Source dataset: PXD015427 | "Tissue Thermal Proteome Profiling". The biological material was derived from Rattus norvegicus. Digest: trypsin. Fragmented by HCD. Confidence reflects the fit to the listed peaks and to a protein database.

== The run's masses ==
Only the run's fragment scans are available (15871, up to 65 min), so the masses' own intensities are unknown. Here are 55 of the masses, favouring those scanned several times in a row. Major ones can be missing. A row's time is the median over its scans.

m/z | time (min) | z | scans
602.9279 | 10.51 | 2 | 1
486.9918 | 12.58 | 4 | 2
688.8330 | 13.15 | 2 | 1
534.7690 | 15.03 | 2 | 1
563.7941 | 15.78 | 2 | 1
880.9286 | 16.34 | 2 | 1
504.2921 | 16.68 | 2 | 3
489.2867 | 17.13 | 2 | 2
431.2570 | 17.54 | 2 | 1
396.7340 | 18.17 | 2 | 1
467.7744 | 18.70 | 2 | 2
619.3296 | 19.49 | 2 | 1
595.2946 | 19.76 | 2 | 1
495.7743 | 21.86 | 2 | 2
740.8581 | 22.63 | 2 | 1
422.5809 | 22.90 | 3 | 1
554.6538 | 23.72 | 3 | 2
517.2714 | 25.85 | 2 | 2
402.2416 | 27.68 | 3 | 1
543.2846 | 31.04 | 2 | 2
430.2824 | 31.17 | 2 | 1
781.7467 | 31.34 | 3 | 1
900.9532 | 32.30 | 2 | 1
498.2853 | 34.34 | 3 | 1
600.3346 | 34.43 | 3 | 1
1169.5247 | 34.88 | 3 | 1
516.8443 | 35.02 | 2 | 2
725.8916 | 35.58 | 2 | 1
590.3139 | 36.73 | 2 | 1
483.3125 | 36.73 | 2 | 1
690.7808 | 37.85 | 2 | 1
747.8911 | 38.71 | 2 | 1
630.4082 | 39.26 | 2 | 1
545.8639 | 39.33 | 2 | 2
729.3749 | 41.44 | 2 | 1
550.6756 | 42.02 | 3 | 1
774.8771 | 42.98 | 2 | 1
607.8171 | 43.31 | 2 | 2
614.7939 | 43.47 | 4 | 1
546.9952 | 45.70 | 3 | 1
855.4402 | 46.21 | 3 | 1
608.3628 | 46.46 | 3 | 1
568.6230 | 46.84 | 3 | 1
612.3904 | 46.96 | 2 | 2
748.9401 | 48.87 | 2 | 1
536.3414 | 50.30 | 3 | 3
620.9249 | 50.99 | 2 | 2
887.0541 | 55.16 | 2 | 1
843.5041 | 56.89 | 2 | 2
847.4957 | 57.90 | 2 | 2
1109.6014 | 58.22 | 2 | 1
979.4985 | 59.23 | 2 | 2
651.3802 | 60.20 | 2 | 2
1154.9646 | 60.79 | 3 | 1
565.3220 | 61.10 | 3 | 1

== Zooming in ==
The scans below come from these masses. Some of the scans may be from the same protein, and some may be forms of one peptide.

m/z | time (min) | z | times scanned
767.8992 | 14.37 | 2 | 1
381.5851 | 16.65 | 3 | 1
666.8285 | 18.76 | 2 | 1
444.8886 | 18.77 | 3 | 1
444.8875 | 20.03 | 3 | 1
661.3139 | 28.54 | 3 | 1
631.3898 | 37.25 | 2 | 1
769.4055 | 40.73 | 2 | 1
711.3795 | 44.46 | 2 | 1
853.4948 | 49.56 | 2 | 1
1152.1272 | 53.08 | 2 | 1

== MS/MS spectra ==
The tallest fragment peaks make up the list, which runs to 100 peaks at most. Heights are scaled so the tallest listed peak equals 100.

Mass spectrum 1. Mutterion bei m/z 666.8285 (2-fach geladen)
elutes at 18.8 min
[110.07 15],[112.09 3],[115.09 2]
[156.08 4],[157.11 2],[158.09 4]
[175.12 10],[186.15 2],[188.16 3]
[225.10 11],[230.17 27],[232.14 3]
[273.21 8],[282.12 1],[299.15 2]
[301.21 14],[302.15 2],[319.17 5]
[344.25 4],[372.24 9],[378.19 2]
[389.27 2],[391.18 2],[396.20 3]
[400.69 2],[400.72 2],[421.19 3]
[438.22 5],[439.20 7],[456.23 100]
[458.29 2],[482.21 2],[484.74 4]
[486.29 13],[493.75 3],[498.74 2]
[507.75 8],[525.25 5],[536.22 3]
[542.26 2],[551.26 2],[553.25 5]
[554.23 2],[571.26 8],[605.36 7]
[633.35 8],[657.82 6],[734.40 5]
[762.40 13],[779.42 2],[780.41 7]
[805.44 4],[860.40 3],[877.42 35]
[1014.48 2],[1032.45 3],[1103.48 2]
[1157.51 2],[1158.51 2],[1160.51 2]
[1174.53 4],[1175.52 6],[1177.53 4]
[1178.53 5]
Candidate: (tmt)-AANFEN(deam)HSGR (99%)
Peak assignments:
y4: 456.23
b6: 877.42
cleaved tag: 230.17
imm. H: 110.07
b1: 301.21
b5: 762.40
b3: 486.29
HS internal: 225.10
y1: 175.12
b2: 372.24
y5: 571.26
a1: 273.21
b4: 633.35
b7++: 507.75
y4-NH3: 439.20
a4: 605.36
p-H2O++: 657.82
a5: 734.40
y5-H2O: 553.25
y3: 319.17
y4-H2O: 438.22
a2: 344.25
y1-NH3: 158.09
y9: 1032.45
imm. R-NH3: 112.09
y2: 232.14
b6-NH3: 860.40
b7-H2O++: 498.74
y3-NH3: 302.15
y1-H2O: 157.11
b8++: 551.26
b8-H2O++: 542.26
b7: 1014.48
a3: 458.29
y5-NH3: 554.23
HSG internal: 282.12

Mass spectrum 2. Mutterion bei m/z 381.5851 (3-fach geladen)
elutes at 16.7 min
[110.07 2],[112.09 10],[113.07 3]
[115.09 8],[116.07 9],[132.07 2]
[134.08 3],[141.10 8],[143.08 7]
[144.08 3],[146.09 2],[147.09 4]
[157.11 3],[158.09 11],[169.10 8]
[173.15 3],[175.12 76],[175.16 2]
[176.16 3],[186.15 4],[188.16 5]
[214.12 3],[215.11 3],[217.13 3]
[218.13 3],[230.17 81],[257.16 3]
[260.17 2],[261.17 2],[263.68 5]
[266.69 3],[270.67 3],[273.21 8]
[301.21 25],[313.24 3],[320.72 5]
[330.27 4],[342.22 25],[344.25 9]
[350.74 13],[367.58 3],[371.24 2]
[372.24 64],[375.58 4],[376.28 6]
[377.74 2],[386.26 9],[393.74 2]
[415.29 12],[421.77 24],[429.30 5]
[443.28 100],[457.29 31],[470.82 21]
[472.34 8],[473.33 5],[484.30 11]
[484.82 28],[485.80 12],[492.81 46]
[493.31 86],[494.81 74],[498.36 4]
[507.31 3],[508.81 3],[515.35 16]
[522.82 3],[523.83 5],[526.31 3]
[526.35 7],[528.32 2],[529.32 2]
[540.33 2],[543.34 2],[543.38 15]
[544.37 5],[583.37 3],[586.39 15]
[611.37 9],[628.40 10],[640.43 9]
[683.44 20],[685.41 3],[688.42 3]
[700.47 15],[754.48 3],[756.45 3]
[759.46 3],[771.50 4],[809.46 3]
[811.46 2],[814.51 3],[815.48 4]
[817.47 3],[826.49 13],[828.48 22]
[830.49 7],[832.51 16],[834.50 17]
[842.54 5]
Candidate: (tmt)-AAAPAK(tmt)R (99%)
Peak assignments:
b3: 443.28
cleaved tag: 230.17
y1: 175.12
b2: 372.24
b6++: 484.82
y4-NH3++: 342.22
b1: 301.21
y6++: 421.77
y4-NH3: 683.44
y2-NH3: 515.35
y4: 700.47
y3-NH3: 586.39
y4++: 350.74
a3: 415.29
y1-NH3: 158.09
imm. R-NH3: 112.09
a2: 344.25
y5++: 386.26
b5: 611.37
AA-CO internal: 115.09
a1: 273.21
AP-CO internal: 141.10
AP internal: 169.10
AA internal: 143.08
PAK(tmt) internal: 526.35
y6: 842.54
AK(tmt) internal: 429.30
p-H2O+++: 375.58
y5: 771.50
a5: 583.37
y5-NH3: 754.48
y1-H2O: 157.11
y2++: 266.69
y5-NH3++: 377.74
b4: 540.33

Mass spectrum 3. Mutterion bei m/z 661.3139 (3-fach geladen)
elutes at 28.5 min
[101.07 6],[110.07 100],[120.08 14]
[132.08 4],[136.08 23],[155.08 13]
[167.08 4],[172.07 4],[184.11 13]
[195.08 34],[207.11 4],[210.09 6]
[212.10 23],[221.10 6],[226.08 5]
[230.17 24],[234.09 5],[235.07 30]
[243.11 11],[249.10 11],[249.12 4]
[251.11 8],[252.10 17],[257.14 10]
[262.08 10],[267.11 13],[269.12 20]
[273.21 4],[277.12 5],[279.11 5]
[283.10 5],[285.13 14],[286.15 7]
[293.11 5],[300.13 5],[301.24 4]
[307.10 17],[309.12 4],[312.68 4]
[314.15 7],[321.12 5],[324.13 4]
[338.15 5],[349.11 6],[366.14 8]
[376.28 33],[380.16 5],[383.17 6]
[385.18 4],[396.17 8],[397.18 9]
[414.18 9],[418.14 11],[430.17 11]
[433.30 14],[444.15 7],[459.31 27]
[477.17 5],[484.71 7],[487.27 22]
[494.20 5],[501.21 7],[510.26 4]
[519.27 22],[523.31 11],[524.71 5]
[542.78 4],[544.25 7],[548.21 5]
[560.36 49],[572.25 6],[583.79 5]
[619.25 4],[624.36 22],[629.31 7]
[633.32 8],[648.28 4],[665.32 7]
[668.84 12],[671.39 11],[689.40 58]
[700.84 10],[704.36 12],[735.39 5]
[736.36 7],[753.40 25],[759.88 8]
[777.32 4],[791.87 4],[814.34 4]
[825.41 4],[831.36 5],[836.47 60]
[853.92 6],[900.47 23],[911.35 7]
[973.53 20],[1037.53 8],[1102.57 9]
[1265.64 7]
Candidate: NPGNQAAYEHFETM(ox)K(tmt) (99%)
Peak assignments:
imm. H: 110.07
y5-CH4SO: 836.47
y4-CH4SO: 689.40
y3-CH4SO: 560.36
b2-NH3: 195.08
y1: 376.28
y2-CH4SO: 459.31
y4: 753.40
cleaved tag: 230.17
b2: 212.10
y5: 900.47
imm. Y: 136.08
y6-CH4SO++: 487.27
y6++: 519.27
y3: 624.36
y6-CH4SO: 973.53
b3: 269.12
b3-NH3: 252.10
imm. F: 120.08
a2: 184.11
y9-CH4SO++: 668.84
y10-CH4SO++: 704.36
YEH internal: 430.17
y2: 523.31
y9++: 700.84
PGNQ internal: 397.18
y7-CH4SO: 1102.57
EHF internal: 414.18
y8-CH4SO++: 633.32
y6: 1037.53
b3-H2O: 251.11
b4-NH3: 366.14
EHF-H2O internal: 396.17
AYEH internal: 501.21
y10++: 736.36
NQA internal: 314.15
y8++: 665.32
y8-CH4SO: 1265.64
b4: 383.17
imm. Q: 101.07
GNQ internal: 300.13
y4-H2O: 735.39
b5-NH3: 494.20
y7++: 583.79
y11-NH3++: 791.87
y6-H2O++: 510.26
NQAA internal: 385.18
y3++: 312.68

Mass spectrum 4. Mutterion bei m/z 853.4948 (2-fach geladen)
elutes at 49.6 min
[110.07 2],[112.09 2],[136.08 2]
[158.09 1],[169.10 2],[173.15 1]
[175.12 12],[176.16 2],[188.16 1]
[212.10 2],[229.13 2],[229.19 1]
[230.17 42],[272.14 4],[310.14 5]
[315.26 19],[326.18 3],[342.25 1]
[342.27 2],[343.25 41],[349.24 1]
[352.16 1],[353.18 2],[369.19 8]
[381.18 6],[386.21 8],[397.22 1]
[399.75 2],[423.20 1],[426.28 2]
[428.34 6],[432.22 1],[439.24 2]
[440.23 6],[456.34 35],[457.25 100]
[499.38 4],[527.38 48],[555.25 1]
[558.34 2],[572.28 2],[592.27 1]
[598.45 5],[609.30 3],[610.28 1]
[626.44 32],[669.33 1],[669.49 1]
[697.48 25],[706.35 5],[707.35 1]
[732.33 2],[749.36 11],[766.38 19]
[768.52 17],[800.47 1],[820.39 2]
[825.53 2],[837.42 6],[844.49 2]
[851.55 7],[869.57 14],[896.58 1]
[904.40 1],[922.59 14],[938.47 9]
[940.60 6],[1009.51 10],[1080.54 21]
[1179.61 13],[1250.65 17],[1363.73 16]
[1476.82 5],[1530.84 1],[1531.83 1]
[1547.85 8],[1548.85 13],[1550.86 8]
Candidate: (tmt)-LLAVAATAPPDAPNR (99%)
Peak assignments:
y4: 457.25
b3: 527.38
cleaved tag: 230.17
b1: 343.25
b2: 456.34
b4: 626.44
b5: 697.48
y11: 1080.54
y7: 766.38
a1: 315.26
b6: 768.52
y13: 1250.65
y14: 1363.73
b7: 869.57
b8-H2O: 922.59
y12: 1179.61
y1: 175.12
y7-NH3: 749.36
y10: 1009.51
y9: 938.47
y3: 386.21
y3-NH3: 369.19
b7-H2O: 851.55
y8: 837.42
APPD internal: 381.18
b8: 940.60
y4-NH3: 440.23
a2: 428.34
PPD internal: 310.14
a4: 598.45
y2-NH3: 272.14
a3: 499.38
p-H2O++: 844.49
imm. R-NH3: 112.09
PN internal: 212.10
y4-H2O: 439.24
AP internal: 169.10
y5: 572.28
y8-NH3: 820.39
y1-NH3: 158.09
y5-NH3: 555.25
PPDAPN internal: 592.27
y6: 669.33
a5: 669.49

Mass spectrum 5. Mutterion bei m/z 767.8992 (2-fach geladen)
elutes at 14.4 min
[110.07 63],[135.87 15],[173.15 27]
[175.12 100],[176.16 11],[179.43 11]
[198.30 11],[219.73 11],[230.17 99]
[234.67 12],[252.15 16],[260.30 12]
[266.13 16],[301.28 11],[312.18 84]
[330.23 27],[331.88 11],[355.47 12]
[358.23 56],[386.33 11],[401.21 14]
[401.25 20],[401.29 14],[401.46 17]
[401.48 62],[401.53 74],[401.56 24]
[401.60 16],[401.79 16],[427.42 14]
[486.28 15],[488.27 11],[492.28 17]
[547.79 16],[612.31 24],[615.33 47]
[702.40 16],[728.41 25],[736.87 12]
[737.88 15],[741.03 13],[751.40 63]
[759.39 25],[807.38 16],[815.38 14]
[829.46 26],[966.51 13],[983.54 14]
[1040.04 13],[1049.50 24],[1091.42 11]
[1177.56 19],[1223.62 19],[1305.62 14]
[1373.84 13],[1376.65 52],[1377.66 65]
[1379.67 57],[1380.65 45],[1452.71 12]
Candidate: (tmt)-QQELTHQEHR (99%)
Peak assignments:
y1: 175.12
cleaved tag: 230.17
y2: 312.18
imm. H: 110.07
b1: 358.23
b3: 615.33
a1: 330.23
b5: 829.46
p-NH3++: 759.39
b4: 728.41
y8: 1049.50
b8++: 612.31
y9: 1177.56
b8: 1223.62
y6: 807.38
b7++: 547.79
b2: 486.28
b6: 966.51

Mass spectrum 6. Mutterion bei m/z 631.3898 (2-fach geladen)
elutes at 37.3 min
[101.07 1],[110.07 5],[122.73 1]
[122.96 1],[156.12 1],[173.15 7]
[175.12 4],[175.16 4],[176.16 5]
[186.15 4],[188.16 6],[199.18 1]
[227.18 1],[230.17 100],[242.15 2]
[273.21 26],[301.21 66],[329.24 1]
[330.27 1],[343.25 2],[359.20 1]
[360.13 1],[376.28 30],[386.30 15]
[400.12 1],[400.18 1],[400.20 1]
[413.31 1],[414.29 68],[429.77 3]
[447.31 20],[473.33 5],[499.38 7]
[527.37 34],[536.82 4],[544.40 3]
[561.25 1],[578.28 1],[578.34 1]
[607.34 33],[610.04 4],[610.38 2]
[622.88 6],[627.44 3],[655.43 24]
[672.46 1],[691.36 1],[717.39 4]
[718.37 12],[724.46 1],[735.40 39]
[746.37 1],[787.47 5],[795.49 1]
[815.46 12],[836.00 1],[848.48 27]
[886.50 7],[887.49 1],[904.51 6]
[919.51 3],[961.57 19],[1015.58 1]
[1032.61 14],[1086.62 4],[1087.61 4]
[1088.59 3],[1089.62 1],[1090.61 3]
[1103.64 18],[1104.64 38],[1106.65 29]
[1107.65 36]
Candidate: (tmt)-ALIQC(cam)AK(tmt) (99%)
Peak assignments:
cleaved tag: 230.17
b2: 414.29
b1: 301.21
y4: 735.40
b3: 527.37
y3: 607.34
y1: 376.28
y5: 848.48
a1: 273.21
b4: 655.43
y2: 447.31
y6: 961.57
a2: 386.30
b5: 815.46
y4-NH3: 718.37
b6: 886.50
a3: 499.38
p-NH3++: 622.88
a5: 787.47
y4-H2O: 717.39
a4: 627.44
IQ internal: 242.15
LI internal: 227.18
QC(cam)A internal: 360.13
LI-CO internal: 199.18
imm. Q: 101.07

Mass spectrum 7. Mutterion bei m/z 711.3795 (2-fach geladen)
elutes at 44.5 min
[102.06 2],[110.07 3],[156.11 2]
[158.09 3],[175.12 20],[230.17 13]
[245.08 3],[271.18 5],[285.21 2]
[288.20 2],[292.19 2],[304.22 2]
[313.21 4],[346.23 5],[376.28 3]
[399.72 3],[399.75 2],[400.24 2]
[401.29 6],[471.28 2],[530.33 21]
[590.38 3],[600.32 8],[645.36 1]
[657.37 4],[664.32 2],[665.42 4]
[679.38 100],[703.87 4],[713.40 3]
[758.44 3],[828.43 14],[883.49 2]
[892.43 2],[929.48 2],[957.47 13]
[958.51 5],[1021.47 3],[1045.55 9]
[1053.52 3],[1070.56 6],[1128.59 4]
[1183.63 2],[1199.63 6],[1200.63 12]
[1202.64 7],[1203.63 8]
Candidate: (tmt)-M(ox)SAEIN(deam)EIIR (99%)
Peak assignments:
p-CH4SO++: 679.38
y4: 530.33
y1: 175.12
b6-CH4SO: 828.43
b7-CH4SO: 957.47
cleaved tag: 230.17
y9: 1045.55
b4-CH4SO: 600.32
b8-CH4SO: 1070.56
y3: 401.29
y8: 958.51
y2-NH3: 271.18
y6: 758.44
b5-CH4SO: 713.40
y1-NH3: 158.09
b7: 1021.47
b4: 664.32
y2: 288.20
imm. E: 102.06
b3-CH4SO: 471.28
b2-CH4SO: 400.24
b6: 892.43
y5: 645.36

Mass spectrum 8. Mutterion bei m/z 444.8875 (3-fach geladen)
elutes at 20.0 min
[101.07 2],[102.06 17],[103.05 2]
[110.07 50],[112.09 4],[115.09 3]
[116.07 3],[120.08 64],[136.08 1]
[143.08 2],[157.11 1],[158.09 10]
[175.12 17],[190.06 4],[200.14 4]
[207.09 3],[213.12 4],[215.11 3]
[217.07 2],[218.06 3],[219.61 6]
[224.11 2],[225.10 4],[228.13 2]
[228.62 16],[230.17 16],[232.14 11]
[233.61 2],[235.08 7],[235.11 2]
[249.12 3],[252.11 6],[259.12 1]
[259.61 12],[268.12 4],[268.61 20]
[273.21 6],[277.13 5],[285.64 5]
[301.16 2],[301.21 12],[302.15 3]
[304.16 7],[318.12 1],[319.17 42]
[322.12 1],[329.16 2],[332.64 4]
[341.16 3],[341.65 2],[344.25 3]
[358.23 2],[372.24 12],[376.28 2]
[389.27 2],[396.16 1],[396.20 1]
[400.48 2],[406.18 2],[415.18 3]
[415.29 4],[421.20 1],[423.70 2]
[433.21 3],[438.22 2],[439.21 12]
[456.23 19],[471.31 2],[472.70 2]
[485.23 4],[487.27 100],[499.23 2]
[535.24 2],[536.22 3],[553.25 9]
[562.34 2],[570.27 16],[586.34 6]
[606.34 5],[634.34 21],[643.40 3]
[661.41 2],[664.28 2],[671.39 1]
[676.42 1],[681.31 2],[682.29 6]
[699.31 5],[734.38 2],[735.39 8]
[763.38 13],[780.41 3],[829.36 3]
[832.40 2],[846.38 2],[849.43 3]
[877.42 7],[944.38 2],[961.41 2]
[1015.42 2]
The same neutral mass as scan 1, at another charge. A modification may sit on another residue here, which would move the fragments between the two sites. The peaks in common include that scan's b1, b2, b6, y1, y2, y3 and y4.
Candidate: (tmt)-AAN(deam)FENHSGR (99%)
Peak assignments:
b3: 487.27
imm. F: 120.08
imm. H: 110.07
y3: 319.17
b4: 634.34
y4: 456.23
y1: 175.12
imm. E: 102.06
y5: 570.27
cleaved tag: 230.17
y4++: 228.62
b5: 763.38
b1: 301.21
p-NH3+++: 439.21
b2: 372.24
y2: 232.14
y1-NH3: 158.09
y5-NH3: 553.25
a5: 735.39
b6: 877.42
NH internal: 252.11
y6-NH3: 682.29
y4-H2O++: 219.61
a1: 273.21
a4: 606.34
y5-NH3++: 277.13
y5++: 285.64
y6: 699.31
HS internal: 225.10
imm. R-NH3: 112.09
y2-NH3: 215.11
y3-NH3: 302.15
a2: 344.25
a6: 849.43
HS-H2O internal: 207.09
y7-NH3: 829.36
y6-H2O++: 341.16
y7-NH3++: 415.18
y6-NH3++: 341.65
y3-H2O: 301.16
y4-H2O: 438.22
y6-H2O: 681.31
y8-NH3++: 472.70
y7++: 423.70
y7: 846.38
NH-CO internal: 224.11
y8: 961.41
y9-NH3: 1015.42
b7-NH3++: 499.23
y8-NH3: 944.38
NHSG internal: 396.16
y1-H2O: 157.11

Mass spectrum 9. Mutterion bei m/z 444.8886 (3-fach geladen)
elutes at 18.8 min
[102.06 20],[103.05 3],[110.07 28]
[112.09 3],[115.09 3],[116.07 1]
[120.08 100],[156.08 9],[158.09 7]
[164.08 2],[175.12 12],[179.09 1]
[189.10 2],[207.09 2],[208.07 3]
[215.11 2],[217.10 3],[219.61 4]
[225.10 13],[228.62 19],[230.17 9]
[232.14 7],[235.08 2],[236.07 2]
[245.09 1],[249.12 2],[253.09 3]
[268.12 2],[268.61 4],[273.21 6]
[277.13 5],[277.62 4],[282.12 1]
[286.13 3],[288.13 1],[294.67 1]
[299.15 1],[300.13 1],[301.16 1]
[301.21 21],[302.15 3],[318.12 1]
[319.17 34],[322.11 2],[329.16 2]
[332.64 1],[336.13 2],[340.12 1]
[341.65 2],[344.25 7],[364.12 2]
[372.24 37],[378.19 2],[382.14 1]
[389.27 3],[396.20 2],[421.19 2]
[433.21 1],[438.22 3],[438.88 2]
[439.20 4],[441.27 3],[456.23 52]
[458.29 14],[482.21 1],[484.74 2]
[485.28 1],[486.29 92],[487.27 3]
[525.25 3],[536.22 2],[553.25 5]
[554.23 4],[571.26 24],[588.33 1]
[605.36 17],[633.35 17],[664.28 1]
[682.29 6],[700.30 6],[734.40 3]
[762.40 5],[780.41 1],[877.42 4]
Same neutral mass as scan 1, in a different charge state and at about the same time. Recurring here: that scan's b4, b5, b6, y1, y2, y3, y4 and y5.
Candidate: (tmt)-AANFEN(deam)HSGR (99%)
Peak assignments:
imm. F: 120.08
b3: 486.29
y4: 456.23
b2: 372.24
y3: 319.17
imm. H: 110.07
y5: 571.26
b1: 301.21
imm. E: 102.06
y4++: 228.62
a4: 605.36
b4: 633.35
a3: 458.29
HS internal: 225.10
y1: 175.12
cleaved tag: 230.17
a2: 344.25
y2: 232.14
y1-NH3: 158.09
y6: 700.30
a1: 273.21
y6-H2O: 682.29
y5-H2O: 553.25
y5-H2O++: 277.13
b5: 762.40
y4-H2O++: 219.61
y4-NH3: 439.20
b6: 877.42
y5-NH3++: 277.62
y5-NH3: 554.23
y5++: 286.13
y4-H2O: 438.22
y3-NH3: 302.15
N(deam)H internal: 253.09
a5: 734.40
imm. R-NH3: 112.09
y6-H2O++: 341.65
EN(deam)H-H2O internal: 364.12
HS-H2O internal: 207.09
y2-NH3: 215.11
p-H2O+++: 438.88
N(deam)HS-H2O internal: 322.11
y3-H2O: 301.16
EN(deam)H internal: 382.14
N(deam)HS internal: 340.12
HSG internal: 282.12

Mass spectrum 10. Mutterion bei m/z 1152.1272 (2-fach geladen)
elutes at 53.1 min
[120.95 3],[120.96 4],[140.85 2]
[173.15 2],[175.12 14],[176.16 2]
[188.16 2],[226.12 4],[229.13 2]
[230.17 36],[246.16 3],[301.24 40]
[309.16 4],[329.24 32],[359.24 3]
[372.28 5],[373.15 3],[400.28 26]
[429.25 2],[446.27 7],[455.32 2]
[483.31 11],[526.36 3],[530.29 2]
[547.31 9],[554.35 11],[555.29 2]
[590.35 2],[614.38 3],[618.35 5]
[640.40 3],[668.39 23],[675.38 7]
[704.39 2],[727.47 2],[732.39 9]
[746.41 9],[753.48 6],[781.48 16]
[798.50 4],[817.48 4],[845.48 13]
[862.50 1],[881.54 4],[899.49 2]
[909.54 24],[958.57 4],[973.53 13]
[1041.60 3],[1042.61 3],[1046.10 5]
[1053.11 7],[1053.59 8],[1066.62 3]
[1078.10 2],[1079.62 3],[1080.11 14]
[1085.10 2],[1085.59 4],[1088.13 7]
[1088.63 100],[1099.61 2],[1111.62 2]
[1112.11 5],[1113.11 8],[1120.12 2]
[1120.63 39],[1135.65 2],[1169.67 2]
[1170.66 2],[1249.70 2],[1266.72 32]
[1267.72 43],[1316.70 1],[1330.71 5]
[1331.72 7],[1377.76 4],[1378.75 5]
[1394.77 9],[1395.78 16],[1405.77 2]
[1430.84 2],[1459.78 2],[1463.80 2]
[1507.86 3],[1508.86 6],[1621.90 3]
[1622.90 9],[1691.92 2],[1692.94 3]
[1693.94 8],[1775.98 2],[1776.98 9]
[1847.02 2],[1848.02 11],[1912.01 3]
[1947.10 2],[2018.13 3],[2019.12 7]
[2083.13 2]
Candidate: (tmt)-VAM(ox)ANIQPQM(ox)LVAGATSIAR (99%)
Peak assignments:
y13-CH4SO 13C: 1267.72
a1: 301.24
cleaved tag: 230.17
y13-CH4SO: 1266.72
b1: 329.24
b2: 400.28
b7-CH4SO: 909.54
b5-CH4SO: 668.39
b6-CH4SO: 781.48
y1: 175.12
b7: 973.53
b6: 845.48
b3-CH4SO: 483.31
b4-CH4SO: 554.35
b5: 732.39
y8: 746.41
y14-CH4SO: 1394.77
b3: 547.31
y7: 675.38
y4: 446.27
y13 13C: 1331.72
a2: 372.28
b4: 618.35
y13: 1330.71
a6: 817.48
y10: 958.57
y2: 246.16
y17-CH4SO: 1692.94
y15-CH4SO: 1507.86
y11-CH4SO 13C: 1042.61
y11-CH4SO: 1041.60
y16-CH4SO: 1621.90
PQM(ox) internal: 373.15
y3: 359.24
y2-NH3: 229.13
y5-NH3: 530.29
a5: 704.39
y4-NH3: 429.25
p-CH4SO++: 1120.12
a4: 590.35

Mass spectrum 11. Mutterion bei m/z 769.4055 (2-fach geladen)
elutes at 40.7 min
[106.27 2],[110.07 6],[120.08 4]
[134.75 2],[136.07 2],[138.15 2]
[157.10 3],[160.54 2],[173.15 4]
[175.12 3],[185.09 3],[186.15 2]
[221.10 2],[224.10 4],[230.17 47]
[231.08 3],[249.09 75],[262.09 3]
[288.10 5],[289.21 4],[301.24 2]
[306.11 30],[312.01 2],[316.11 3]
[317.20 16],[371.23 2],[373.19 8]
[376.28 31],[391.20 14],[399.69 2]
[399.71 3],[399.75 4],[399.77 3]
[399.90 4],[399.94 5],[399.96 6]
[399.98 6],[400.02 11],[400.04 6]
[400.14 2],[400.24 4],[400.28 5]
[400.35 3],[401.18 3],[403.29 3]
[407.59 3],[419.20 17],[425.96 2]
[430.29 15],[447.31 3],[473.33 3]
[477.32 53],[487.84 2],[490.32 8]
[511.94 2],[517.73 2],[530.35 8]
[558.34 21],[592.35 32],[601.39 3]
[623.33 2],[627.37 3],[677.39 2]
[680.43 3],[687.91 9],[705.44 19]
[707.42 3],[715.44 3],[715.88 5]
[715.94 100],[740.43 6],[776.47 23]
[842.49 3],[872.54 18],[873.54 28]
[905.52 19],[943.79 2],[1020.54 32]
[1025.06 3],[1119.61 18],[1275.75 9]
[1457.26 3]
Candidate: M(ox)TGLVDEAIDTK(tmt) (99%)
Peak assignments:
b2: 249.09
y2: 477.32
cleaved tag: 230.17
y3: 592.35
y7: 1020.54
y1: 376.28
b3: 306.11
y5: 776.47
y6: 905.52
y4: 705.44
y8: 1119.61
b4: 419.20
a4: 391.20
b3-H2O: 288.10
b4-H2O: 401.18
b2-H2O: 231.08
b2-CH4SO: 185.09
DEA internal: 316.11
a2: 221.10
TGLV internal: 371.23

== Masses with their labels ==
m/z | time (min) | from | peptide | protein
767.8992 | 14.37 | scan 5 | (tmt)-QQELTHQEHR | Vcl
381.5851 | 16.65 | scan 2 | (tmt)-AAAPAK(tmt)R | Nolc1
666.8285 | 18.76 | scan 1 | (tmt)-AANFEN(deam)HSGR | Vcl
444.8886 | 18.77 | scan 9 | (tmt)-AANFEN(deam)HSGR | Vcl
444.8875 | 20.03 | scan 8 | (tmt)-AAN(deam)FENHSGR | Vcl
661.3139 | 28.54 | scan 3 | NPGNQAAYEHFETM(ox)K(tmt) | Vcl
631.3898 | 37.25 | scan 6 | (tmt)-ALIQC(cam)AK(tmt) | Vcl
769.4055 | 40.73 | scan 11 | M(ox)TGLVDEAIDTK(tmt) | Vcl
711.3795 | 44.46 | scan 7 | (tmt)-M(ox)SAEIN(deam)EIIR | Vcl
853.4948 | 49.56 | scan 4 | (tmt)-LLAVAATAPPDAPNR | Vcl
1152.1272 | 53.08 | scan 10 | (tmt)-VAM(ox)ANIQPQM(ox)LVAGATSIAR | Vcl

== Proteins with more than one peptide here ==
- Scans 1, 3, 4, 5, 6, 7, 8, 9, 10 and 11: 8 peptides of Vinculin (Vcl, P85972). These scans cover residues 179-188, 237-246, 608-622, 630-639, 685-699, 709-720, 739-758 and 946-952 of its 1066 residues.